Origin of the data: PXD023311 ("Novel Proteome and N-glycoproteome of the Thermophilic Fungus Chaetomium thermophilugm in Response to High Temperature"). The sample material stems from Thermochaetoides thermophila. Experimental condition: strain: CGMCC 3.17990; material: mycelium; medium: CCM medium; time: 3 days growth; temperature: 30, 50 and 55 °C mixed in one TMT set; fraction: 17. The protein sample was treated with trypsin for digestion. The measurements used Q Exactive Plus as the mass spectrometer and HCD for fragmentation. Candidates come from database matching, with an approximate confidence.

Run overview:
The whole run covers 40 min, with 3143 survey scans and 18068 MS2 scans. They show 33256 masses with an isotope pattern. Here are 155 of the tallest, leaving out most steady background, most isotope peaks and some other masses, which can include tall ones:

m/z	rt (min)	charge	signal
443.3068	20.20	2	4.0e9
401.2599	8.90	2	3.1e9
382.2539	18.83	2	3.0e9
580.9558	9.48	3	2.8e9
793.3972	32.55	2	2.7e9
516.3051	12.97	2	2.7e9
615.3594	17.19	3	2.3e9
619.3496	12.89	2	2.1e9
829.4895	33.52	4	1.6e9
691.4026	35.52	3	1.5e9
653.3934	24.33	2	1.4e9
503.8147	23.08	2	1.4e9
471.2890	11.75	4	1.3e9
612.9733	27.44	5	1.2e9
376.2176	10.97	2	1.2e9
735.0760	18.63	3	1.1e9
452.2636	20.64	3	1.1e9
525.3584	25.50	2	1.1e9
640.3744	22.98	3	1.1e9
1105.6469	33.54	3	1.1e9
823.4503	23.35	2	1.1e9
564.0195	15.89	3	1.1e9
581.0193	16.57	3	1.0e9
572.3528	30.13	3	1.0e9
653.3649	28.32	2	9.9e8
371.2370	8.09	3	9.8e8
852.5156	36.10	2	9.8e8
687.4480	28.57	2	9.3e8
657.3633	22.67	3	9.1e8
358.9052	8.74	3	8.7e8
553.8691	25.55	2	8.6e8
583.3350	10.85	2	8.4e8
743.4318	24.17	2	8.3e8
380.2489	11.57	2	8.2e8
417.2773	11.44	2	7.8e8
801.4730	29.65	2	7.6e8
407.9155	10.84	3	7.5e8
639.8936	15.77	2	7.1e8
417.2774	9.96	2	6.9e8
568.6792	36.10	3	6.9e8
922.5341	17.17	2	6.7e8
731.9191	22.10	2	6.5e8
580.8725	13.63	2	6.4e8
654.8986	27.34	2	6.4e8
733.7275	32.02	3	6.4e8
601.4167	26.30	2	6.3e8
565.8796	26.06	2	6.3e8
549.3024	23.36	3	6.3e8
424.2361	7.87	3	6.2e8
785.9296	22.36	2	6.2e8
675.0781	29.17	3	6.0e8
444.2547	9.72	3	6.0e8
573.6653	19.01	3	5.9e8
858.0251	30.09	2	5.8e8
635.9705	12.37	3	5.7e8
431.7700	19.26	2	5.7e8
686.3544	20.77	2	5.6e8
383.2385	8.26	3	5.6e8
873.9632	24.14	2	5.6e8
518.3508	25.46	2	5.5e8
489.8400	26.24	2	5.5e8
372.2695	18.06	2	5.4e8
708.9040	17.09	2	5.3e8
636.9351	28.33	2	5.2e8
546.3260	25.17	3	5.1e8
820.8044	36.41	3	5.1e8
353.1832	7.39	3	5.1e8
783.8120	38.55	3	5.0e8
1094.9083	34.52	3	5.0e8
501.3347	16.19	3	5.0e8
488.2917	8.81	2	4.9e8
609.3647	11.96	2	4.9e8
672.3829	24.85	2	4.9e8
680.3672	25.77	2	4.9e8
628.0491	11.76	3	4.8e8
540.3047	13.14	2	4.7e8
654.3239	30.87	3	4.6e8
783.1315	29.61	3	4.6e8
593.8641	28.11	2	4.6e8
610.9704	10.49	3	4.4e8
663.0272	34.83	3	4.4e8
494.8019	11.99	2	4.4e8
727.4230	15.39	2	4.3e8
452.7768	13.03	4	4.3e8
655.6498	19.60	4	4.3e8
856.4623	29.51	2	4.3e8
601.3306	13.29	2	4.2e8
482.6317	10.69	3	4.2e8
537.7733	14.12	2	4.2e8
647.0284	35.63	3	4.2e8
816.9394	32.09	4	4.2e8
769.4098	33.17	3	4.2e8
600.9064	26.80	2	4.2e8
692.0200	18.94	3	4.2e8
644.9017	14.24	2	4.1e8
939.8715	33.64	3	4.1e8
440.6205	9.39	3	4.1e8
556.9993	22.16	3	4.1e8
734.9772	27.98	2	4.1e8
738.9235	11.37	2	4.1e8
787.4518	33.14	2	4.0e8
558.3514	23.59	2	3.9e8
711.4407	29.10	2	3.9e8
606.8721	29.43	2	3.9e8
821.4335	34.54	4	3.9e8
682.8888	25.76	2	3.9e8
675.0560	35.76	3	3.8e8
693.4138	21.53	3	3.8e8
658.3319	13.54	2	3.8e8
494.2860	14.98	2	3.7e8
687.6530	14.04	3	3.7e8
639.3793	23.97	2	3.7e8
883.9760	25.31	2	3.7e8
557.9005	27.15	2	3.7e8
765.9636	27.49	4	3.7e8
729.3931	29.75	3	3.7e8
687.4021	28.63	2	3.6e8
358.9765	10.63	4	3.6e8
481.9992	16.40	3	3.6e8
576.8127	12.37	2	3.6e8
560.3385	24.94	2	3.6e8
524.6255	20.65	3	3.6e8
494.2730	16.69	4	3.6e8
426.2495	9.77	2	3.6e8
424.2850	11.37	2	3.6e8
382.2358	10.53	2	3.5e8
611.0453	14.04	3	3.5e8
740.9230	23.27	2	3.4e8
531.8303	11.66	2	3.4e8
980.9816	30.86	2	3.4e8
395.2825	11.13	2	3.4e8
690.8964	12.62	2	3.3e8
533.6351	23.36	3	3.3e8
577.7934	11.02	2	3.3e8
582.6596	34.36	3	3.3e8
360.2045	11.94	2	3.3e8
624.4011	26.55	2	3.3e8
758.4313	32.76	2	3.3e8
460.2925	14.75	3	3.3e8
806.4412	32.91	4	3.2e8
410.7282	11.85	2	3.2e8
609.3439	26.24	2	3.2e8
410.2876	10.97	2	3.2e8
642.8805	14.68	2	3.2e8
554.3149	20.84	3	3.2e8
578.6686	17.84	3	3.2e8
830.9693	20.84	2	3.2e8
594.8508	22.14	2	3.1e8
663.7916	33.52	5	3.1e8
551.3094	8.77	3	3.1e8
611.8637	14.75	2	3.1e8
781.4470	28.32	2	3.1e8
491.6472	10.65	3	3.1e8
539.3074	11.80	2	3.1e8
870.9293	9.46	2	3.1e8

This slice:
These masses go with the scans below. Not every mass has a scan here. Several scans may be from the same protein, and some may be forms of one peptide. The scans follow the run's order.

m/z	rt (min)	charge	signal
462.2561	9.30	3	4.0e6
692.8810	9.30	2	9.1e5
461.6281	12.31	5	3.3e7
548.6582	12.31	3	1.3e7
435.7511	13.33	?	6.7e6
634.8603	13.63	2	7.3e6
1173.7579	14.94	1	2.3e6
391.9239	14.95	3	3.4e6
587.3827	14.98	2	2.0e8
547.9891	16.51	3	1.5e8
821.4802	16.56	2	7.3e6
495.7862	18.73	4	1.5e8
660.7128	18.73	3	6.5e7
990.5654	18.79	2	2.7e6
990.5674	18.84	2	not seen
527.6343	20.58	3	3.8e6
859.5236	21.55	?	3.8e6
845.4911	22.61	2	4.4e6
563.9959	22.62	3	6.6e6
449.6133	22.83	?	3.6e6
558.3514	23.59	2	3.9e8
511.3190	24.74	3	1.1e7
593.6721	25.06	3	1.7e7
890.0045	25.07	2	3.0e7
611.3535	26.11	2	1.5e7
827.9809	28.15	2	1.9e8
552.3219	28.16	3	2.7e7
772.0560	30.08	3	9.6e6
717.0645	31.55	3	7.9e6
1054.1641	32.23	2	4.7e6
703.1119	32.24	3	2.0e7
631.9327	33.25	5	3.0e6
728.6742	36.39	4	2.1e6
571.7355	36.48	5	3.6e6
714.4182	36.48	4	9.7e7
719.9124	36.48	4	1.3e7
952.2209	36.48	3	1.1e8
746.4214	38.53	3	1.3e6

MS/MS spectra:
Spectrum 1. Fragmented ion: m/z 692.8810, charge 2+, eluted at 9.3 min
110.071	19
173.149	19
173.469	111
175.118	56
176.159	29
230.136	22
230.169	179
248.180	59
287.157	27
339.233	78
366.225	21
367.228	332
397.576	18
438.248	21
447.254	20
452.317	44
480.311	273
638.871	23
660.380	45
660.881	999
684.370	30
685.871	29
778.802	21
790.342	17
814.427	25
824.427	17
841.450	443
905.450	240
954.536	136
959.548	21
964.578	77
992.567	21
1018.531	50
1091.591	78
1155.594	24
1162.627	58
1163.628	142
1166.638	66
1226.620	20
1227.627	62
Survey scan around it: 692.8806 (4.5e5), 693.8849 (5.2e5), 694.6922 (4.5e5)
Likeliest peptide: (+229.16)-HIPTNTVM(+15.99)AR
Assignment confidence: confident, 99%
Peaks accounted for:
110.071: imm H
175.118: y1
230.169: tag ion
339.233: a1
367.228: b1
438.248: b6-H2O++
447.254: b6++
452.317: a2
480.311: b2
660.881: precursor-CH4SO++
684.370: precursor-NH3++
841.450: y8-CH4SO
905.450: y8
954.536: y9-CH4SO
964.578: a7
992.567: b7
1018.531: y9

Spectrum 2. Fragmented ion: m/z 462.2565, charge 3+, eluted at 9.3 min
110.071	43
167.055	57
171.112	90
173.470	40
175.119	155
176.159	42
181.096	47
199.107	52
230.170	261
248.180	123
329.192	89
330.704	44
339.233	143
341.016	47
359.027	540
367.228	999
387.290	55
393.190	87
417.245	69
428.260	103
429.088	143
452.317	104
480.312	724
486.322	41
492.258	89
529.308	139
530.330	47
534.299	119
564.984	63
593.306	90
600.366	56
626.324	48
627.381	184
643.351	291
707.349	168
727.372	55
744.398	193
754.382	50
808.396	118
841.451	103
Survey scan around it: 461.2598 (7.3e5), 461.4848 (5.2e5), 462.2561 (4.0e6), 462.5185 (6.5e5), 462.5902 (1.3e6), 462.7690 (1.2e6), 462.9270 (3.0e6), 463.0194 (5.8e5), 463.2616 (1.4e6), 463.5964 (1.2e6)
Same neutral mass as scan 1, in a different charge state and at about the same time. Recurring here: that scan's b1, b2 and y1.
Likeliest peptide: (+229.16)-HIPTNTVM(+15.99)AR
Assignment confidence: confident, 99%
Peaks accounted for:
110.071: imm H
171.112: internal-PT-CO
175.119: y1
181.096: internal-PT-H2O
199.107: internal-PT
230.170: tag ion
329.192: y3-CH4SO
330.704: b4-H2O++
339.233: a1
367.228: b1
393.190: y3
428.260: y4-CH4SO
452.317: a2
480.312: b2
492.258: y4
529.308: y5-CH4SO
593.306: y5
643.351: y6-CH4SO
707.349: y6
744.398: y7-CH4SO
808.396: y7
841.451: y8-CH4SO

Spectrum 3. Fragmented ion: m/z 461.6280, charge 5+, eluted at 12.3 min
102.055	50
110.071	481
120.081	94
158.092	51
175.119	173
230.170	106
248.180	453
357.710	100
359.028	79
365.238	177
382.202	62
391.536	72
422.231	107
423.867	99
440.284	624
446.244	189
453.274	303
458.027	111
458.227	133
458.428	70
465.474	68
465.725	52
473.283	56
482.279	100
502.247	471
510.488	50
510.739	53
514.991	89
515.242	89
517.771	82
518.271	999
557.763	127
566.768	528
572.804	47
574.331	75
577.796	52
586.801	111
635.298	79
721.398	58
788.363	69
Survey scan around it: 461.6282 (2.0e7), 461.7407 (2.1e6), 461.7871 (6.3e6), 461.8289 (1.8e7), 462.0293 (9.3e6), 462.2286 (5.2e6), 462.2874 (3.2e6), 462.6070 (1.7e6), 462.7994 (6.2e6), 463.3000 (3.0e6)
Likeliest peptide: no peptide assigned

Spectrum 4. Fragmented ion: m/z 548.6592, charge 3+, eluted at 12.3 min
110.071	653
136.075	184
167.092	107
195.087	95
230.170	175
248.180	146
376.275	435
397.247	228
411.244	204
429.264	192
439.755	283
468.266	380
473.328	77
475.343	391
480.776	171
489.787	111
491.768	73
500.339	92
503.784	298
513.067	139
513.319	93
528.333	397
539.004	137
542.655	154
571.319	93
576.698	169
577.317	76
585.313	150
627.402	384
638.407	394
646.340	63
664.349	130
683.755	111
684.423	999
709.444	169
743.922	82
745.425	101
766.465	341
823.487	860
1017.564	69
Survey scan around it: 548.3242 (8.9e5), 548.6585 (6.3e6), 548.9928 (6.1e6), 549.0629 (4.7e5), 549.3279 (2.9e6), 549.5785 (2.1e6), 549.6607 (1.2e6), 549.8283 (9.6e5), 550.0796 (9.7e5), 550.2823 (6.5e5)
Likeliest peptide: (+229.16)-AQVVGHGGAYVK(+229.16)
Assignment confidence: confident, 99%
Peaks accounted for:
110.071: imm H
136.075: imm Y
167.092: internal-GH-CO
195.087: internal-GH
230.170: tag ion
376.275: y1
411.244: b6++
429.264: b2
439.755: b7++
468.266: b8++
475.343: y2
480.776: y7++
500.339: a3
503.784: b9++
528.333: b3
542.655: precursor-H2O+++
585.313: b10++
627.402: b4
638.407: y3
684.423: b5
709.444: y4
766.465: y5
823.487: y6
1017.564: y8

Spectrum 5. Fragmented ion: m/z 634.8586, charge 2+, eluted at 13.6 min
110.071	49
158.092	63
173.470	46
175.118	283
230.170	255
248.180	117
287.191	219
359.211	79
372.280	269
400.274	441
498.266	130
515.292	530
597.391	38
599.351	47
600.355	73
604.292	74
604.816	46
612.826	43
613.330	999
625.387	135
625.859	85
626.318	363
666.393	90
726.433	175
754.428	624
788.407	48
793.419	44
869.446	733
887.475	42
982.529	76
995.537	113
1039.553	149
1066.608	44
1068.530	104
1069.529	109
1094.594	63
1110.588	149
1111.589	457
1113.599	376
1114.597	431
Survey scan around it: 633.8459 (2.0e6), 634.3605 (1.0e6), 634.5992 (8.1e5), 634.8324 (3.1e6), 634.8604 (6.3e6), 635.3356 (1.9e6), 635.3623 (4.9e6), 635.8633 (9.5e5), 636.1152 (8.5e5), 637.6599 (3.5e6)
Likeliest peptide: (+229.16)-GLPQEPSGVR
Assignment confidence: confident, 99%
Peaks accounted for:
158.092: y1-NH3
175.118: y1
230.170: tag ion
287.191: b1
372.280: a2
400.274: b2
498.266: y5-NH3
515.292: y5
597.391: a4
625.387: b4
625.859: precursor-H2O++
626.318: y6-H2O
726.433: a5
754.428: b5
869.446: y8
982.529: y9
995.537: b8
1066.608: a9
1094.594: b9

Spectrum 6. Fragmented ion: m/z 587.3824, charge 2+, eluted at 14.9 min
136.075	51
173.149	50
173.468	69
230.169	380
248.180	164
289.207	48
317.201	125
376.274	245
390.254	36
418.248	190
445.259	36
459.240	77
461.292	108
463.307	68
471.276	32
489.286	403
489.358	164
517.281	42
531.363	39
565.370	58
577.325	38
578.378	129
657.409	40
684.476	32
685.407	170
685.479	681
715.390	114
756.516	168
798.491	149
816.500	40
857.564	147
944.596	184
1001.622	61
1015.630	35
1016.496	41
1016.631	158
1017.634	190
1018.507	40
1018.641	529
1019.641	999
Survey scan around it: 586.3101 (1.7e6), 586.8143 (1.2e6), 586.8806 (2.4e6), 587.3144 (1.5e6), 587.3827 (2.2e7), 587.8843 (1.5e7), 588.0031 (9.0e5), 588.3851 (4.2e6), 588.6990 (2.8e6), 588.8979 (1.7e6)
Likeliest peptide: (+229.16)-STAPVLK(+229.16)
Assignment confidence: confident, 99%
Peaks accounted for:
230.169: tag ion
289.207: a1
317.201: b1
376.274: y1
390.254: a2
418.248: b2
461.292: a3
471.276: b3-H2O
489.286: b3
489.358: y2
578.378: precursor-H2O++
657.409: a5
685.407: b5
685.479: y4
756.516: y5
798.491: b6
857.564: y6

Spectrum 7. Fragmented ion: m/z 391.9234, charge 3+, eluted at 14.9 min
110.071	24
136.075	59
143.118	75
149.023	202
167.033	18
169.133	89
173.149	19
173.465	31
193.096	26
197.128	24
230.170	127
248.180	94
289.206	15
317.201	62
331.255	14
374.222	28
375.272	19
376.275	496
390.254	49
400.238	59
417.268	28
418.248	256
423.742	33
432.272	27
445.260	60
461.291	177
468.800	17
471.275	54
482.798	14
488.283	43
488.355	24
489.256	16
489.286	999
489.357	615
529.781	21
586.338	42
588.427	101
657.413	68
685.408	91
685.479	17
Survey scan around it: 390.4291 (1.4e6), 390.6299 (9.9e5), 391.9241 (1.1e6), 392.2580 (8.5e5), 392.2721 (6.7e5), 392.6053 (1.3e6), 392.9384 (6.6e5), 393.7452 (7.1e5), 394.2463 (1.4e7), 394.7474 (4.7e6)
Same neutral mass as scan 6, in a different charge state and at about the same time. Shared peaks include that scan's b1, b2, b3, b5, y1, y2 and y4.
Likeliest peptide: (+229.16)-STAPVLK(+229.16)
Assignment confidence: confident, 99%
Peaks accounted for:
169.133: internal-PV-CO
197.128: internal-PV
230.170: tag ion
289.206: a1
317.201: b1
376.275: y1
390.254: a2
400.238: b2-H2O
418.248: b2
461.291: a3
471.275: b3-H2O
489.286: b3
489.357: y2
586.338: b4
588.427: y3
657.413: a5
685.408: b5
685.479: y4

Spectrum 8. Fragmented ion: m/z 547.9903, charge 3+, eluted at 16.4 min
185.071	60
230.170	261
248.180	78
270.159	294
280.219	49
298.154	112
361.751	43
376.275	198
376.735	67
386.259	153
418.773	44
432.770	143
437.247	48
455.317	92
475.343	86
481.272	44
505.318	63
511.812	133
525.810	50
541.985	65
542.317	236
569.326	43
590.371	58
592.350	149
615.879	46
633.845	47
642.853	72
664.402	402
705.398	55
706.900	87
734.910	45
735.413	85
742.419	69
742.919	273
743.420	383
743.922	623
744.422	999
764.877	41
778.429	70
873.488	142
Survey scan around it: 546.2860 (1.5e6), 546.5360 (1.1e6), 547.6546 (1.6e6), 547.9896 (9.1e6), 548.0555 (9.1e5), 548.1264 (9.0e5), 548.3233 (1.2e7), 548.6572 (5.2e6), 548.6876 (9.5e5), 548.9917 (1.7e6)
Likeliest peptide: (+229.16)-K(+229.16)YNWSEK(+229.16)
Assignment confidence: confident, 98%
Peaks accounted for:
230.170: tag ion
376.275: y1
432.770: b3++
505.318: y2
525.810: b4++
541.985: precursor-H2O+++
542.317: precursor-NH3+++
569.326: b5++
592.350: y3
633.845: b6++
778.429: y4

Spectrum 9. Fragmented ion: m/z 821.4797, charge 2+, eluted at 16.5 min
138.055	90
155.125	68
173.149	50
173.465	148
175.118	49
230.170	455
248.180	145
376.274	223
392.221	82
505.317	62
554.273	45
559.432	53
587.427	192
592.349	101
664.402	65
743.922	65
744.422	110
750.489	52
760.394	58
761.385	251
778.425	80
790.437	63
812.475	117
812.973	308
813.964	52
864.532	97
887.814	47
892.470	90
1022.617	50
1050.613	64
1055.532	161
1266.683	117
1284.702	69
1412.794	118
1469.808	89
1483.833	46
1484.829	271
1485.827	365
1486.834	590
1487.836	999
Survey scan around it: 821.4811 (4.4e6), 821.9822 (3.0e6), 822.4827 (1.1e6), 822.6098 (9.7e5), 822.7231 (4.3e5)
The same neutral mass as scan 8, at another charge and at about the same time. The peaks in common include scan 8's y1, y2, y3 and y4.
Likeliest peptide: (+229.16)-K(+229.16)YNWSEK(+229.16)
Assignment confidence: confident, 99%
Peaks accounted for:
230.170: tag ion
376.274: y1
505.317: y2
559.432: a1
587.427: b1
592.349: y3
750.489: b2
778.425: y4
812.475: precursor-H2O++
812.973: precursor-NH3++
864.532: b3
892.470: y5
1022.617: a4
1050.613: b4
1055.532: y6
1266.683: b6

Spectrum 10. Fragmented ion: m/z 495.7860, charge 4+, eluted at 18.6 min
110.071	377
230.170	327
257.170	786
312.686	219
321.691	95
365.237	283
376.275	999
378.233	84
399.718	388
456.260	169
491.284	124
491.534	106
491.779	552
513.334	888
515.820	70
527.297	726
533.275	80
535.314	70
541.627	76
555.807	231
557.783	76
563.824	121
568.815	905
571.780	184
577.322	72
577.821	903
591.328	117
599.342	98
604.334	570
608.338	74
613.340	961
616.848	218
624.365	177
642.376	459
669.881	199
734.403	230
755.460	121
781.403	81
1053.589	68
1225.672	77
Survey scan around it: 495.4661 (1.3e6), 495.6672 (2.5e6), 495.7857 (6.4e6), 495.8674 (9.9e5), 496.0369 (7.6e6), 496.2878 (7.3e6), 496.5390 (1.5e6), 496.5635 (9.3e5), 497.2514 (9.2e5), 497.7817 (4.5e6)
Likeliest peptide: (+229.16)-RPAEDLAATALEHK(+229.16)
Assignment confidence: confident, 99%
Peaks accounted for:
110.071: imm H
230.170: tag ion
257.170: y2++
312.686: y3-H2O++
321.691: y3++
376.275: y1
378.233: y4++
399.718: b5++
456.260: b6++
491.284: precursor-H2O++++
491.534: precursor-NH3++++
491.779: b7++
513.334: y2
527.297: b8++
535.314: y8++
568.815: b9-H2O++
577.821: b9++
604.334: b10-H2O++
613.340: b10++
624.365: y3-H2O
642.376: y3
669.881: b11++
734.403: b12++
755.460: y4
781.403: b5-NH3
1053.589: b8
1225.672: b10

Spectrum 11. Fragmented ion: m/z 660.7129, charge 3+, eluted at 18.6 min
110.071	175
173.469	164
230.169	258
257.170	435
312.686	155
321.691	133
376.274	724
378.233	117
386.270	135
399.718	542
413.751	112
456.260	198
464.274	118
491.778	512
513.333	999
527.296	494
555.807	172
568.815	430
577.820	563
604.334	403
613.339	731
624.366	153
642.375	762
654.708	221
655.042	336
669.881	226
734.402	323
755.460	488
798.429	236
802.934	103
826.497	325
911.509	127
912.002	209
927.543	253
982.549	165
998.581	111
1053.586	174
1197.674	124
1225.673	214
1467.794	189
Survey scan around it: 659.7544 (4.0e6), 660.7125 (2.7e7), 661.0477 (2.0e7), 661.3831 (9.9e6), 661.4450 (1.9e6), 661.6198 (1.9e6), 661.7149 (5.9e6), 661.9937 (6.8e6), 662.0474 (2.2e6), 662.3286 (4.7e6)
The same neutral mass as scan 10, in a different charge state and at about the same time. The peaks in common include that scan's b12++, y1, y2, y2++, y3, y3++, y4 and y4++.
Likeliest peptide: (+229.16)-RPAEDLAATALEHK(+229.16)
Assignment confidence: confident, 99%
Peaks accounted for:
110.071: imm H
230.169: tag ion
257.170: y2++
312.686: y3-H2O++
321.691: y3++
376.274: y1
378.233: y4++
386.270: b1
399.718: b5++
413.751: y5++
456.260: b6++
464.274: y6++
491.778: b7++
513.333: y2
527.296: b8++
568.815: b9-H2O++
577.820: b9++
604.334: b10-H2O++
613.339: b10++
624.366: y3-H2O
642.375: y3
654.708: precursor-H2O+++
655.042: precursor-NH3+++
669.881: b11++
734.402: b12++
755.460: y4
798.429: b5
802.934: b13++
826.497: y5
911.509: b6
927.543: y6
982.549: b7
998.581: y7
1053.586: b8
1197.674: a10
1225.673: b10
1467.794: b12

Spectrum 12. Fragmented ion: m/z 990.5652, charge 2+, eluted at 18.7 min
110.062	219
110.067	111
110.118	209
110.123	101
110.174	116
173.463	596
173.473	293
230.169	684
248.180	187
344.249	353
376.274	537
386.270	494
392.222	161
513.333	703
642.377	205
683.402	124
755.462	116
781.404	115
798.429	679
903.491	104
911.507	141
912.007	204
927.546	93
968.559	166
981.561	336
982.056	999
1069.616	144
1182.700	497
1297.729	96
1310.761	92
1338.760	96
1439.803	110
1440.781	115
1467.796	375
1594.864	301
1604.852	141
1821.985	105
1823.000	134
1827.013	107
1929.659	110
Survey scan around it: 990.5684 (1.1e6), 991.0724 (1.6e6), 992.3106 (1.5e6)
The same neutral mass as scan 10, at another charge and at about the same time. The peaks in common include scan 10's y1, y2, y3 and y4.
Likeliest peptide: (+229.16)-RPAEDLAATALEHK(+229.16)
Assignment confidence: confident, 99%
Peaks accounted for:
230.169: tag ion
376.274: y1
386.270: b1
513.333: y2
642.377: y3
683.402: b4
755.462: y4
781.404: b5-NH3
798.429: b5
911.507: b6
927.546: y6
981.561: precursor-H2O++
982.056: precursor-NH3++
1069.616: y8
1182.700: y9
1297.729: y10
1310.761: a11
1338.760: b11
1439.803: a12
1467.796: b12
1594.864: y13
1604.852: b13

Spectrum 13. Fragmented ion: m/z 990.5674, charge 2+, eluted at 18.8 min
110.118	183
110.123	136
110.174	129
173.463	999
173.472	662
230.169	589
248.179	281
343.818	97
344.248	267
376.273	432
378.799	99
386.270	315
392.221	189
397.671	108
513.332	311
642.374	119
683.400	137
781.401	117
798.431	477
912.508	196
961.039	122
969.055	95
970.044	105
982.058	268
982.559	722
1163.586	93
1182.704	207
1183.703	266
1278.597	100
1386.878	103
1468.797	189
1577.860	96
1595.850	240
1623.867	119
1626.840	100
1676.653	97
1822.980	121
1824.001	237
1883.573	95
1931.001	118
Same neutral mass as scan 11, at another charge and at about the same time. Shared peaks include scan 11's b1, b5, b7, y1, y2 and y3.
Likeliest peptide: (+229.16)-RPAEDLAATALEHK(+229.16)
Assignment confidence: confident, 99%
Peaks accounted for:
230.169: tag ion
376.273: y1
386.270: b1
513.332: y2
642.374: y3
683.400: b4
781.401: b5-NH3
798.431: b5
982.058: precursor-NH3++
982.559: b7
1182.704: y9
1183.703: y9 13C

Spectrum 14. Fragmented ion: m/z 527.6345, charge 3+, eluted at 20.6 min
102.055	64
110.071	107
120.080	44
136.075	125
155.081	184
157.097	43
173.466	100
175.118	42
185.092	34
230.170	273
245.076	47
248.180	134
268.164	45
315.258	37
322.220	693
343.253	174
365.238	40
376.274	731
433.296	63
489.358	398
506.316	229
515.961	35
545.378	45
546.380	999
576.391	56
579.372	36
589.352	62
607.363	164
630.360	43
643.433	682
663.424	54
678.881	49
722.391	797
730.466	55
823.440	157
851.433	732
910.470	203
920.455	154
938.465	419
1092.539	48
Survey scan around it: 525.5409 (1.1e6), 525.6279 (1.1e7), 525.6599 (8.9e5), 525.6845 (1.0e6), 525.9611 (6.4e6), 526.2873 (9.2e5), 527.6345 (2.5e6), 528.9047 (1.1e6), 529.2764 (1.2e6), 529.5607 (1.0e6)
Likeliest peptide: (+229.16)-LYTDESPGLK(+229.16)
Assignment confidence: confident, 99%
Peaks accounted for:
102.055: imm E
136.075: imm Y
155.081: internal-PG
157.097: internal-SP-CO
185.092: internal-SP
230.170: tag ion
245.076: internal-DE
268.164: internal-PGL
315.258: a1
322.220: y4++
343.253: b1
376.274: y1
489.358: y2
506.316: b2
546.380: y3
579.372: a3
589.352: b3-H2O
607.363: b3
643.433: y4
722.391: b4
730.466: y5
823.440: a5
851.433: b5
910.470: a6
920.455: b6-H2O
938.465: b6
1092.539: b8

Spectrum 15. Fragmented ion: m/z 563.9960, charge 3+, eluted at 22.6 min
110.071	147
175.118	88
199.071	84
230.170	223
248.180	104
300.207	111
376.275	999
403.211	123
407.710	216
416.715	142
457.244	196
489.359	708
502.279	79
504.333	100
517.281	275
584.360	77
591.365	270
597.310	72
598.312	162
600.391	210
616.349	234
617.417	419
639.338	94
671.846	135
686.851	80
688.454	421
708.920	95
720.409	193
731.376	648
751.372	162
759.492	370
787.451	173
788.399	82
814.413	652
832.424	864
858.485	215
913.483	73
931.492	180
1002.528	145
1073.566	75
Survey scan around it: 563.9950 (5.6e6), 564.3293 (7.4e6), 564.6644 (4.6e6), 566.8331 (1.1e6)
Likeliest peptide: (+229.16)-TADVDTVAAQLK(+229.16)
Assignment confidence: confident, 99%
Peaks accounted for:
230.170: tag ion
376.275: y1
489.359: y2
517.281: b3
600.391: y3-NH3
616.349: b4
617.417: y3
688.454: y4
731.376: b5
759.492: y5
814.413: b6-H2O
832.424: b6
913.483: b7-H2O
931.492: b7
1002.528: b8
1073.566: b9

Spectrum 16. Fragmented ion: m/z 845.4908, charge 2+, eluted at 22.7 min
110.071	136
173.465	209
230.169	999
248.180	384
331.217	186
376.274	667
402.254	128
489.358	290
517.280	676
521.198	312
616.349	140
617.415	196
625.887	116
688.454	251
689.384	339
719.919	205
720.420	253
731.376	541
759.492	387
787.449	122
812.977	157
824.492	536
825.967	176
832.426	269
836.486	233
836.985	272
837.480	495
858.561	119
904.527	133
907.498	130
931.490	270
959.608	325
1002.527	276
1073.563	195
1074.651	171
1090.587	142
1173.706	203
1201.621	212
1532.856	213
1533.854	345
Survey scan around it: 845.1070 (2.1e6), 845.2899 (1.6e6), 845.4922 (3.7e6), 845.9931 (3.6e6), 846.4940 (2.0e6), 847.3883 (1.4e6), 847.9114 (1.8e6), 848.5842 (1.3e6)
The same neutral mass as scan 15, at another charge and at about the same time. The peaks in common include scan 15's b7, b8, b9, y1, y2, y3, y4 and y5.
Likeliest peptide: (+229.16)-TADVDTVAAQLK(+229.16)
Assignment confidence: confident, 99%
Peaks accounted for:
230.169: tag ion
331.217: b1
376.274: y1
402.254: b2
489.358: y2
517.280: b3
616.349: b4
617.415: y3
688.454: y4
731.376: b5
759.492: y5
832.426: b6
836.486: precursor-H2O++
836.985: precursor-NH3++
837.480: precursor-NH3++ 13C
858.561: y6
931.490: b7
959.608: y7
1002.527: b8
1073.563: b9
1173.706: y9
1201.621: b10

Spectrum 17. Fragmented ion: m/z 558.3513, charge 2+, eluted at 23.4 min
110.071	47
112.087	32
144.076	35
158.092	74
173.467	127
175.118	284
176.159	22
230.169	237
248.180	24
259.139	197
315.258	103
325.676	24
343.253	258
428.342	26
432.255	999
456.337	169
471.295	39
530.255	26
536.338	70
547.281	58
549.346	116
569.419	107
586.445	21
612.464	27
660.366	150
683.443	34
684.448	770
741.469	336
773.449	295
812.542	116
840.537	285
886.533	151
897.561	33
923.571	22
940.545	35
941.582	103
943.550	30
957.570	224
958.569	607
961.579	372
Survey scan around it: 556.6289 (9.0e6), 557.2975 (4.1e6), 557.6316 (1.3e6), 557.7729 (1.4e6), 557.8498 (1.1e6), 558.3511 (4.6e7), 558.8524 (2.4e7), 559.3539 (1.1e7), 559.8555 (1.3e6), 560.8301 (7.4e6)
Likeliest peptide: (+229.16)-LILDGVTR
Assignment confidence: confident, 99%
Peaks accounted for:
112.087: imm R-NH3
158.092: y1-NH3
175.118: y1
230.169: tag ion
259.139: y2-NH3
315.258: a1
343.253: b1
428.342: a2
432.255: y4
456.337: b2
530.255: y5-NH3
547.281: y5
549.346: precursor-H2O++
569.419: b3
660.366: y6
684.448: b4
741.469: b5
773.449: y7
812.542: a6
840.537: b6
923.571: b7-H2O
941.582: b7

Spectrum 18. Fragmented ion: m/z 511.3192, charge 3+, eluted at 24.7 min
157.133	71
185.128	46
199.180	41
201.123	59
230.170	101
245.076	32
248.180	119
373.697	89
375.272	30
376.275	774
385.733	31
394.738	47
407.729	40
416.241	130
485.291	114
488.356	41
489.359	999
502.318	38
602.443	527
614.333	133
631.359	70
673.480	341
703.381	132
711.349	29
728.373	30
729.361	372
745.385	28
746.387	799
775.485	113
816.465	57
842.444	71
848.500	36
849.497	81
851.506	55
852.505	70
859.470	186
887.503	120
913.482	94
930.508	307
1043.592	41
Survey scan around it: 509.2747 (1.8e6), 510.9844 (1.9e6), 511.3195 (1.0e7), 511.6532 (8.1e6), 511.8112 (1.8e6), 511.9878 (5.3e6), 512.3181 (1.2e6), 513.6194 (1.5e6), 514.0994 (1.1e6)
Likeliest peptide: TLATDILMALLK(+229.16)
Assignment confidence: possible, 50%
Next best: another sequence or form [possible, 50%]
Peaks accounted for:
157.133: internal-LA-CO
185.128: internal-LA
230.170: tag ion
376.275: y1
489.359: y2
602.443: y3
673.480: y4

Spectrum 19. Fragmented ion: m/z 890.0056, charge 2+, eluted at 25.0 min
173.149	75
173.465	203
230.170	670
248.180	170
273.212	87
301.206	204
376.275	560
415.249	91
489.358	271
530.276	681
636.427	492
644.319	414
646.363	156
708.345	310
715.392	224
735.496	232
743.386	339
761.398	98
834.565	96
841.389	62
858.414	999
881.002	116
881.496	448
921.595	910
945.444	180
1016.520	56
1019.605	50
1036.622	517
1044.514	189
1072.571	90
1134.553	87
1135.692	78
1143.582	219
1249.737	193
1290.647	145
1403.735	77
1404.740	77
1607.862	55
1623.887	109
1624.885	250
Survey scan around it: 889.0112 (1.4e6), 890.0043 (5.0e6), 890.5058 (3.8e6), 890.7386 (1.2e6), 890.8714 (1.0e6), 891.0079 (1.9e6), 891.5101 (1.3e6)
Likeliest peptide: (+229.16)-ANDNVN(+0.98)SVVFLK(+229.16)
Assignment confidence: confident, 99%
Peaks accounted for:
230.170: tag ion
273.212: a1
301.206: b1
376.275: y1
415.249: b2
489.358: y2
530.276: b3
636.427: y3
644.319: b4
715.392: a5
735.496: y4
743.386: b5
834.565: y5
841.389: b6-NH3
858.414: b6
881.002: precursor-H2O++
881.496: precursor-NH3++
921.595: y6
945.444: b7
1016.520: a8
1036.622: y7
1044.514: b8
1135.692: y8
1143.582: b9
1249.737: y9
1290.647: b10
1403.735: b11
1404.740: b11 13C

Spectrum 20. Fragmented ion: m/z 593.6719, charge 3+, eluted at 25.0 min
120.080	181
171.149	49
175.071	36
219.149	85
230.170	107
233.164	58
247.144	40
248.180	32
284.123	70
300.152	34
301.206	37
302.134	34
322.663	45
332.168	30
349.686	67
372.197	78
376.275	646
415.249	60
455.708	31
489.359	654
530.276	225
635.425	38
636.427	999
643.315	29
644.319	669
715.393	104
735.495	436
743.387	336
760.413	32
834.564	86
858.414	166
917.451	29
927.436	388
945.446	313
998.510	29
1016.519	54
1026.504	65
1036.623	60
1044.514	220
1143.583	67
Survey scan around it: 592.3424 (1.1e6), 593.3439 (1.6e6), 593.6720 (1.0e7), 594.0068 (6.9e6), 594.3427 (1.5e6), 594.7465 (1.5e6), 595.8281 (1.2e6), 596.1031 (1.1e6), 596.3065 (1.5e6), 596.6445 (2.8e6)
The same neutral mass as scan 19, in a different charge state and at about the same time. The peaks in common include that scan's b8, b9, y1, y2, y3, y4, y5 and y7.
Likeliest peptide: (+229.16)-ANDNVN(+0.98)SVVFLK(+229.16)
Assignment confidence: confident, 99%
Peaks accounted for:
120.080: imm F
219.149: internal-VF-CO
230.170: tag ion
247.144: internal-VF
284.123: internal-VN(+0.98)S-H2O
301.206: b1
302.134: internal-VN(+0.98)S
376.275: y1
415.249: b2
489.359: y2
530.276: b3
636.427: y3
644.319: b4
715.393: a5
735.495: y4
743.387: b5
834.564: y5
858.414: b6
917.451: a7
927.436: b7-H2O
945.446: b7
1016.519: a8
1026.504: b8-H2O
1036.623: y7
1044.514: b8
1143.583: b9

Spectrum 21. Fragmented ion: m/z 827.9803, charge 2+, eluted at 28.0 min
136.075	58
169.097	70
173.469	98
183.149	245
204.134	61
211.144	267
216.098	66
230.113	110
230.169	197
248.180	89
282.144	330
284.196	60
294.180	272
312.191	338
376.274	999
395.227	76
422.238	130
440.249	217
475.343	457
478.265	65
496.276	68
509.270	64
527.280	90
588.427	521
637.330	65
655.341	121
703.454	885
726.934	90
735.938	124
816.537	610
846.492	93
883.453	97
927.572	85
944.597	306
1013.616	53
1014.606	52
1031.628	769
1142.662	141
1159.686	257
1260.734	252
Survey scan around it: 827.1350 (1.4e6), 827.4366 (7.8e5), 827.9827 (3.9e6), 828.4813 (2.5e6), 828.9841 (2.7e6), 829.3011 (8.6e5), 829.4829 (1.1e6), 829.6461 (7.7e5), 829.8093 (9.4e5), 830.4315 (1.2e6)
Likeliest peptide: (+42.01)-AAPLTQSQIDLVK(+229.16)
Assignment confidence: confident, 99%
Peaks accounted for:
169.097: internal-AP
183.149: internal-PL-CO
211.144: internal-PL
216.098: internal-QS
230.113: internal-TQ
230.169: tag ion
282.144: b3
294.180: internal-PLT-H2O
312.191: internal-PLT
376.274: y1
395.227: b4
440.249: internal-PLTQ
475.343: y2
478.265: b5-H2O
496.276: b5
527.280: internal-PLTQS
588.427: y3
655.341: internal-PLTQSQ
703.454: y4
726.934: y11-H2O++
735.938: y11++
816.537: y5
927.572: y6-NH3
944.597: y6
1013.616: y7-H2O
1014.606: y7-NH3
1031.628: y7
1142.662: y8-NH3
1159.686: y8
1260.734: y9

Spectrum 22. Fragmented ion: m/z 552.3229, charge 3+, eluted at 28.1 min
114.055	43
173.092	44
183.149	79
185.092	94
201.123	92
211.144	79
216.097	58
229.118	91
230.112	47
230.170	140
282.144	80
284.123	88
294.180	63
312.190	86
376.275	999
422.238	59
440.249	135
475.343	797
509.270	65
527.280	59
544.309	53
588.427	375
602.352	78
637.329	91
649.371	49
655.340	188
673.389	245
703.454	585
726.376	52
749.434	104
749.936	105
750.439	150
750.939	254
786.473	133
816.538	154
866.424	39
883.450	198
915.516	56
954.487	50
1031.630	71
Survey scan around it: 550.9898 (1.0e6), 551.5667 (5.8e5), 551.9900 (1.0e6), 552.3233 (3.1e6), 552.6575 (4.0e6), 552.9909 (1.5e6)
Same neutral mass as scan 21, at another charge and at about the same time. Recurring here: that scan's b3, y1, y2, y3, y4, y5 and y7.
Likeliest peptide: (+42.01)-AAPLTQSQIDLVK(+229.16)
Assignment confidence: confident, 99%
Peaks accounted for:
114.055: b1
183.149: internal-PL-CO
185.092: b2
201.123: internal-ID-CO
211.144: internal-PL
216.097: internal-QS
229.118: internal-ID
230.112: internal-TQ
230.170: tag ion
282.144: b3
294.180: internal-PLT-H2O
312.190: internal-PLT
376.275: y1
440.249: internal-PLTQ
475.343: y2
527.280: internal-PLTQS
588.427: y3
655.340: internal-PLTQSQ
703.454: y4
816.538: y5
1031.630: y7

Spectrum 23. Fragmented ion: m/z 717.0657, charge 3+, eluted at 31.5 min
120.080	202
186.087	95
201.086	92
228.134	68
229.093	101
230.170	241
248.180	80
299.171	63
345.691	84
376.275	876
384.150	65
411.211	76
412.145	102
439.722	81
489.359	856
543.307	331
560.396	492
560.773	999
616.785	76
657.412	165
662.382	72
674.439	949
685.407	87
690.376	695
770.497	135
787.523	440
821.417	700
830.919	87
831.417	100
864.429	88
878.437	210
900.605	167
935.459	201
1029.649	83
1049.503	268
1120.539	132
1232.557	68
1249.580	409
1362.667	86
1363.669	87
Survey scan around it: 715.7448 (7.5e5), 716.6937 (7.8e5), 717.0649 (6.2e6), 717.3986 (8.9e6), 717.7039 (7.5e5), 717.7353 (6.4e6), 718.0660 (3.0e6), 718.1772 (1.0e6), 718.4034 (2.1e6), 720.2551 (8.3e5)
Likeliest peptide: (+229.16)-ANQFMGGNAELLNALK(+229.16)
Assignment confidence: confident, 99%
Peaks accounted for:
120.080: imm F
186.087: internal-NA
201.086: internal-AE
228.134: internal-LN
229.093: internal-GGN
230.170: tag ion
299.171: internal-LNA
376.275: y1
489.359: y2
543.307: b3
560.396: y3
657.412: y4-NH3
662.382: a4
674.439: y4
690.376: b4
770.497: y5-NH3
787.523: y5
821.417: b5
878.437: b6
900.605: y6
935.459: b7
1029.649: y7
1049.503: b8
1120.539: b9
1232.557: b10-NH3
1249.580: b10
1362.667: b11
1363.669: b11 13C

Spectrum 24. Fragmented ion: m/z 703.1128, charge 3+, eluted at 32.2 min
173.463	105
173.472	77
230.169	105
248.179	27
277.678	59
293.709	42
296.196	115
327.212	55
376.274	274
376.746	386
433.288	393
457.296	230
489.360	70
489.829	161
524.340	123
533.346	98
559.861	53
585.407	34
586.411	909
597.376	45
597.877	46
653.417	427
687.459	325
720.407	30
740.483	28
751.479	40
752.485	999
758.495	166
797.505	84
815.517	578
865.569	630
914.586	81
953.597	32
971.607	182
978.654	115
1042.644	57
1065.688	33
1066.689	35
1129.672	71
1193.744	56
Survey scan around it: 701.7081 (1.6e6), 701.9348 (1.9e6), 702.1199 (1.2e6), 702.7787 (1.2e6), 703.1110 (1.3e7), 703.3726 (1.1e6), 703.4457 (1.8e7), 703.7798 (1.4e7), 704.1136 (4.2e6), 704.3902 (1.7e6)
Likeliest peptide: (+229.16)-AGVPVVLISAGVGATPLK(+229.16)
Assignment confidence: confident, 99%
Peaks accounted for:
230.169: tag ion
293.709: y3++
296.196: internal-VPV
376.274: y1
457.296: b3
489.360: y2
586.411: y3
653.417: b5
687.459: y4
740.483: y5-H2O
752.485: b6
758.495: y5
797.505: y6-H2O
815.517: y6
865.569: b7
914.586: y7
953.597: y8-H2O
971.607: y8
978.654: b8
1042.644: y9
1065.688: b9
1066.689: b9 13C
1129.672: y10
1193.744: b11

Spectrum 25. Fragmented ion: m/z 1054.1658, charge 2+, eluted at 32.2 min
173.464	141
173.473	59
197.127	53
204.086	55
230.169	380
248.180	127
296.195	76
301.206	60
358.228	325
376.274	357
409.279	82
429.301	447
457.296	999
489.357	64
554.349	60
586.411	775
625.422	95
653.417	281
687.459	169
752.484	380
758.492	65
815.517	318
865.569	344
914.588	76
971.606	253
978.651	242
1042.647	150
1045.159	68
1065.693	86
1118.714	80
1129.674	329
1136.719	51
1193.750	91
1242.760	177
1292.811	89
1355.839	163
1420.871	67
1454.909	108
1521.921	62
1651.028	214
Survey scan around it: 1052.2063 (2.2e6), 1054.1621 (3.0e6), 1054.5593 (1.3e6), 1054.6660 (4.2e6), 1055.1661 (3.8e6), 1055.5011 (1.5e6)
The same neutral mass as scan 24, at another charge and at about the same time. Shared peaks include scan 24's y3, y4, y5, y6, y7, y8, y9 and y10.
Likeliest peptide: (+229.16)-AGVPVVLISAGVGATPLK(+229.16)
Assignment confidence: confident, 99%
Peaks accounted for:
197.127: internal-VP
230.169: tag ion
296.195: internal-VPV
301.206: b1
358.228: b2
376.274: y1
409.279: internal-PVVL
429.301: a3
457.296: b3
489.357: y2
554.349: b4
586.411: y3
625.422: a5
653.417: b5
687.459: y4
752.484: b6
758.492: y5
815.517: y6
865.569: b7
914.588: y7
971.606: y8
978.651: b8
1042.647: y9
1045.159: precursor-H2O++
1065.693: b9
1118.714: b10-H2O
1129.674: y10
1136.719: b10
1193.750: b11
1242.760: y11
1292.811: b12
1355.839: y12
1420.871: b14
1454.909: y13
1521.921: b15
1651.028: y15

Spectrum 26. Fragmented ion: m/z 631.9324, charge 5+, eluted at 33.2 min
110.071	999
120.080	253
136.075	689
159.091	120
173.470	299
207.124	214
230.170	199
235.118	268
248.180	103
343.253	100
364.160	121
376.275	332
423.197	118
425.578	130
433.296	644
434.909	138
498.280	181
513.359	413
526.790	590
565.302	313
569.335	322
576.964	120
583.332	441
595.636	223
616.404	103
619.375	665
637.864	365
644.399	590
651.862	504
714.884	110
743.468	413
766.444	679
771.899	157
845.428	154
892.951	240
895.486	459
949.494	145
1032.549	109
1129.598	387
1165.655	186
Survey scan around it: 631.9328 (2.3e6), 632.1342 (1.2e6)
Likeliest peptide: (+229.16)-ILGMVHDGLHYFDGLQPHEFWGK(+229.16) via the M+1 peak
Assignment confidence: confident, 99%
Peaks accounted for:
110.071: imm H
120.080: imm F
136.075: imm Y
159.091: imm W
207.124: internal-PH-CO
230.170: tag ion
235.118: internal-PH
343.253: b1
364.160: internal-PHE
376.275: y1
423.197: internal-HDGL
433.296: y2
434.909: b10+++
498.280: b7++
513.359: b3
526.790: b8++
565.302: y7++
583.332: b9++
595.636: b14+++
616.404: a4
619.375: y3
644.399: b4
651.862: b10++
743.468: b5
766.444: y4
771.899: y11++
845.428: y12++
892.951: b14++
895.486: y5
949.494: b15++
1032.549: y6
1129.598: y7
1165.655: b9

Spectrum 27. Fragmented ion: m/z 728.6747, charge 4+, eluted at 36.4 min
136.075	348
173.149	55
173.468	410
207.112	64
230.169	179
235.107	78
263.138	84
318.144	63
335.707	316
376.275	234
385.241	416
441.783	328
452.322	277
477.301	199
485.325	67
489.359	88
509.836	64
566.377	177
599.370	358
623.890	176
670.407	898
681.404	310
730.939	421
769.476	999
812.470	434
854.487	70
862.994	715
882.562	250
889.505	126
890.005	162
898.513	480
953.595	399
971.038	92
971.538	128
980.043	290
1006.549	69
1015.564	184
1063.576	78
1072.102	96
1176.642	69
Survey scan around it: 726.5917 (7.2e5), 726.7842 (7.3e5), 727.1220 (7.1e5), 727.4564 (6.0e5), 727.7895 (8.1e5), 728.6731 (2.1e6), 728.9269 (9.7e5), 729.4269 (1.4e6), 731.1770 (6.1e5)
Likeliest peptide: (+229.16)-ALANAVLAYATYVDDLD(+57.02)K(+229.16)LK(+229.16)
Assignment confidence: likely, 70%
Next best: another sequence or form [unlikely, 30%]
Peaks accounted for:
136.075: imm Y
207.112: internal-AY-CO
230.169: tag ion
235.107: internal-AY
263.138: internal-YV
376.275: y1
485.325: b3
489.359: y2
509.836: y4++
566.377: y5++
599.370: b4
623.890: y6++
670.407: b5
681.404: y7++
730.939: y8++
769.476: b6
812.470: y9++
854.487: y10-NH3++
862.994: y10++
882.562: b7
889.505: y11-H2O++
890.005: y11-NH3++
898.513: y11++
953.595: b8
971.038: y12-H2O++
971.538: y12-NH3++
980.043: y12++
1006.549: y13-H2O++
1015.564: y13++
1072.102: y14++

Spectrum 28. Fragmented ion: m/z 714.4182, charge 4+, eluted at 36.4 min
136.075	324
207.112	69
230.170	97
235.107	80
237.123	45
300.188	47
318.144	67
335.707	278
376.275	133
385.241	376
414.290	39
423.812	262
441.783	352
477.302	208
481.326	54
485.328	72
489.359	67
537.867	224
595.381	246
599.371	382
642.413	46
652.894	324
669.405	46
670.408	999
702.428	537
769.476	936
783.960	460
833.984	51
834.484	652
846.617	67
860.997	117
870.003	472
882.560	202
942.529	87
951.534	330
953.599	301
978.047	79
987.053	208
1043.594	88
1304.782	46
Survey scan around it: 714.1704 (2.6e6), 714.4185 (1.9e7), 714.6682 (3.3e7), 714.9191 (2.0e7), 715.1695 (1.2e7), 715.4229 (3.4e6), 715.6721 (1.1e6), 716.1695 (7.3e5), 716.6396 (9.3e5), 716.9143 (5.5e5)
Likeliest peptide: (+229.16)-ALANAVLAYATYVDDLDK(+229.16)LK(+229.16)
Assignment confidence: confident, 99%
Peaks accounted for:
136.075: imm Y
207.112: internal-AY-CO
230.170: tag ion
235.107: internal-AY
376.275: y1
414.290: b2
423.812: y3++
481.326: y4++
485.328: b3
489.359: y2
537.867: y5++
595.381: y6++
599.371: b4
642.413: a5
652.894: y7++
670.408: b5
702.428: y8++
769.476: b6
783.960: y9++
834.484: y10++
846.617: y3
860.997: y11-H2O++
870.003: y11++
882.560: b7
942.529: y12-H2O++
951.534: y12++
953.599: b8
978.047: y13-H2O++
987.053: y13++
1043.594: y14++
1304.782: y7

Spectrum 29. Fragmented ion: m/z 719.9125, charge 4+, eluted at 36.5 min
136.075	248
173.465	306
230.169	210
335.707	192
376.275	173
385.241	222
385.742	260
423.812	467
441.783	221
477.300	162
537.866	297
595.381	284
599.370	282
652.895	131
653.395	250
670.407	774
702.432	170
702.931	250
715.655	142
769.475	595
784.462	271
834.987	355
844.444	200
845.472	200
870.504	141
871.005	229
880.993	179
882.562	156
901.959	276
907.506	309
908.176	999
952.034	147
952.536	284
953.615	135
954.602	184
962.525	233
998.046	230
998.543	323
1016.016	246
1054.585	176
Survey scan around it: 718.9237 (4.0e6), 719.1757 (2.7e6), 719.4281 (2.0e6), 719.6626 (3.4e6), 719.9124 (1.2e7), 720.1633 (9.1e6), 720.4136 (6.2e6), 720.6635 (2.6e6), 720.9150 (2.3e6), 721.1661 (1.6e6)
Likeliest peptide: none found

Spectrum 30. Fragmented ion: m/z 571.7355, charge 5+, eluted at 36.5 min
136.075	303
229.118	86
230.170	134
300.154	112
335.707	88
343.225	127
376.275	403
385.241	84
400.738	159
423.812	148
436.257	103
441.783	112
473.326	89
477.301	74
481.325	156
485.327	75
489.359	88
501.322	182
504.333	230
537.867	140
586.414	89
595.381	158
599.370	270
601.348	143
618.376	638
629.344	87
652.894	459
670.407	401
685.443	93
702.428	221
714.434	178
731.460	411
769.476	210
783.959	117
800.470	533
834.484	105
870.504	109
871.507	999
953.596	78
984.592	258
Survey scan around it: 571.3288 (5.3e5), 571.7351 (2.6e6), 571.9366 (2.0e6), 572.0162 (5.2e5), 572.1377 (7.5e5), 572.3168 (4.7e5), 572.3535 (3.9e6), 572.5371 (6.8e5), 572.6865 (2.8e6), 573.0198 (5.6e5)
The same neutral mass as scan 28, in a different charge state and at about the same time. Shared peaks include that scan's y3++, y4++, y5++, y6++, y7++, y8++, y9++ and y10++.
Likeliest peptide: (+229.16)-ALANAVLAYATYVDDLDK(+229.16)LK(+229.16)
Assignment confidence: confident, 99%
Peaks accounted for:
136.075: imm Y
230.170: tag ion
376.275: y1
423.812: y3++
481.325: y4++
485.327: b3
489.359: y2
537.867: y5++
595.381: y6++
599.370: b4
652.894: y7++
670.407: b5
702.428: y8++
769.476: b6
783.959: y9++
834.484: y10++
953.596: b8
Probable second peptide in the scan: (+229.16)-TAVALDAILNQK(+229.16) (3+, m/z 572.35): b3 501.322, y2 504.333, y3 618.376, b5 685.443, y4 731.460, b6 800.470, b7 871.507, b8 984.592

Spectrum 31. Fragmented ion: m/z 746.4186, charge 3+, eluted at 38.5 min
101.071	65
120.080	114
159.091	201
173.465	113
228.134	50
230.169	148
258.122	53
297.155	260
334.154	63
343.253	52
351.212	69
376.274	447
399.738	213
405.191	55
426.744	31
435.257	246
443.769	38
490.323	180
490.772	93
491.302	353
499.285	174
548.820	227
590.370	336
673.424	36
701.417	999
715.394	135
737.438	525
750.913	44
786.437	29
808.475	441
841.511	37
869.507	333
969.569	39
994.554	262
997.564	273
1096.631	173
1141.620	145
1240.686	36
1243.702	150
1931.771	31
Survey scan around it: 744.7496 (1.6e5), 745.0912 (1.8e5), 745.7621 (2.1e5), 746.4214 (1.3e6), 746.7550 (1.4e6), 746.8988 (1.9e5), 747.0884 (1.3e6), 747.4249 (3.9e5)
Likeliest peptide: (+229.16)-IFPNPAQVFWAFVDK(+229.16)
Assignment confidence: confident, 99%
Peaks accounted for:
101.071: imm Q
120.080: imm F
159.091: imm W
228.134: internal-QV
230.169: tag ion
258.122: internal-WA
297.155: internal-PAQ
334.154: internal-FW
343.253: b1
376.274: y1
405.191: internal-FWA
490.323: b2
491.302: y2
590.370: y3
673.424: a4
701.417: b4
737.438: y4
808.475: y5
841.511: a6
869.507: b6
969.569: a7
994.554: y6
997.564: b7
1096.631: b8
1141.620: y7
1240.686: y8
1243.702: b9

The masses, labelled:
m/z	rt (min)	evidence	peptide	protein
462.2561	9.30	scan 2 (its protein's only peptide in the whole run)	(+229.16)-HIPTNTVM(+15.99)AR	MAP kinase kinase-like protein (G0SDA6) (rests on one peptide)
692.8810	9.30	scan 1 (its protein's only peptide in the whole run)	(+229.16)-HIPTNTVM(+15.99)AR	MAP kinase kinase-like protein (G0SDA6) (rests on one peptide)
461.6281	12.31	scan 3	unlabelled	-
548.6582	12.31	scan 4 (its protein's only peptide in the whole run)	(+229.16)-AQVVGHGGAYVK(+229.16)	K Homology domain-containing protein (G0S047) (rests on one peptide)
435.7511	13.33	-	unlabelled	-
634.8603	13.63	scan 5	(+229.16)-GLPQEPSGVR	Putative paired amphipathic helix protein (G0SBV5)
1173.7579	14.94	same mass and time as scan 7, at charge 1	(+229.16)-STAPVLK(+229.16)	nitric oxide dioxygenase (G0S336)
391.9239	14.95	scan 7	(+229.16)-STAPVLK(+229.16)	nitric oxide dioxygenase (G0S336)
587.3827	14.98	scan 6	(+229.16)-STAPVLK(+229.16)	nitric oxide dioxygenase (G0S336)
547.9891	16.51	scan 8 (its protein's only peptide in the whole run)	(+229.16)-K(+229.16)YNWSEK(+229.16)	Ribosomal protein L37 (G0S101) (rests on one peptide)
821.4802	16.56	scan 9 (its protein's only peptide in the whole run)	(+229.16)-K(+229.16)YNWSEK(+229.16)	Ribosomal protein L37 (G0S101) (rests on one peptide)
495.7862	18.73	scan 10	(+229.16)-RPAEDLAATALEHK(+229.16)	Branched-chain-amino-acid aminotransferase (G0SE93)
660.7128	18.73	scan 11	(+229.16)-RPAEDLAATALEHK(+229.16)	Branched-chain-amino-acid aminotransferase (G0SE93)
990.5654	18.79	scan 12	(+229.16)-RPAEDLAATALEHK(+229.16)	Branched-chain-amino-acid aminotransferase (G0SE93)
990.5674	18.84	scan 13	(+229.16)-RPAEDLAATALEHK(+229.16)	Branched-chain-amino-acid aminotransferase (G0SE93)
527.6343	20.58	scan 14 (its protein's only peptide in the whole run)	(+229.16)-LYTDESPGLK(+229.16)	Uncharacterized protein (G0SCD9) (rests on one peptide)
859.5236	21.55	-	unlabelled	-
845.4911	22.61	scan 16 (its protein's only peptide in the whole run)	(+229.16)-TADVDTVAAQLK(+229.16)	Putative nuclear fusion protein (G0SDV8) (rests on one peptide)
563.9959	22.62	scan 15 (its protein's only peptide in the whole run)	(+229.16)-TADVDTVAAQLK(+229.16)	Putative nuclear fusion protein (G0SDV8) (rests on one peptide)
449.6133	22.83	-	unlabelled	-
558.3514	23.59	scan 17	(+229.16)-LILDGVTR	Branched-chain-amino-acid aminotransferase (G0SE93)
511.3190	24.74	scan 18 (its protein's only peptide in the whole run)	TLATDILMALLK(+229.16) (only a guess)	RNA helicase (G0RY84), if the peptide is right (rests on one peptide)
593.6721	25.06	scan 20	(+229.16)-ANDNVN(+0.98)SVVFLK(+229.16)	nitric oxide dioxygenase (G0S336)
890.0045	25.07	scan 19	(+229.16)-ANDNVN(+0.98)SVVFLK(+229.16)	nitric oxide dioxygenase (G0S336)
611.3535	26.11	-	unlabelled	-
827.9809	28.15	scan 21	(+42.01)-AAPLTQSQIDLVK(+229.16)	nitric oxide dioxygenase (G0S336)
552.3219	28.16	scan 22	(+42.01)-AAPLTQSQIDLVK(+229.16)	nitric oxide dioxygenase (G0S336)
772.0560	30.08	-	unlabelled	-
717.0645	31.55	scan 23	(+229.16)-ANQFMGGNAELLNALK(+229.16)	Putative paired amphipathic helix protein (G0SBV5)
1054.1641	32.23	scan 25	(+229.16)-AGVPVVLISAGVGATPLK(+229.16)	nitric oxide dioxygenase (G0S336)
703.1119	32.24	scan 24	(+229.16)-AGVPVVLISAGVGATPLK(+229.16)	nitric oxide dioxygenase (G0S336)
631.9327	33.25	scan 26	(+229.16)-ILGMVHDGLHYFDGLQPHEFWGK(+229.16) via the M+1 peak	Putative paired amphipathic helix protein (G0SBV5)
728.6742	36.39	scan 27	(+229.16)-ALANAVLAYATYVDDLD(+57.02)K(+229.16)LK(+229.16) (uncertain)	nitric oxide dioxygenase (G0S336), if the peptide is right
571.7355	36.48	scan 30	(+229.16)-ALANAVLAYATYVDDLDK(+229.16)LK(+229.16)	nitric oxide dioxygenase (G0S336)
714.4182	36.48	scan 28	(+229.16)-ALANAVLAYATYVDDLDK(+229.16)LK(+229.16)	nitric oxide dioxygenase (G0S336)
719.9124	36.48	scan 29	unlabelled	-
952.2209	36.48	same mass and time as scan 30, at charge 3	(+229.16)-ALANAVLAYATYVDDLDK(+229.16)LK(+229.16)	nitric oxide dioxygenase (G0S336)
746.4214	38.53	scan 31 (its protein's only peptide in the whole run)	(+229.16)-IFPNPAQVFWAFVDK(+229.16)	Putative F-box protein (G0SFC7) (rests on one peptide)

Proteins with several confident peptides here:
- Scans 5, 23 and 26: 3 peptides of Putative paired amphipathic helix protein (CTHT_0054930, G0SBV5, Chaetomium thermophilum). These scans cover residues 415-424, 907-922 and 1411-1433 of its 1974 residues.
- Scans 6, 7, 19, 20, 21, 22, 24, 25, 28 and 30: 5 peptides of nitric oxide dioxygenase (CTHT_0019520, G0S336, Chaetomium thermophilum). These scans cover residues 2-21, 59-78, 274-291 and 332-343 of its 421 residues. Scan 27 may belong here too.
- Scans 10, 11, 12, 13 and 17: 2 peptides of Branched-chain-amino-acid aminotransferase (CTHT_0062930, G0SE93, Chaetomium thermophilum). These scans cover residues 6-19 and 307-314 of its 415 residues.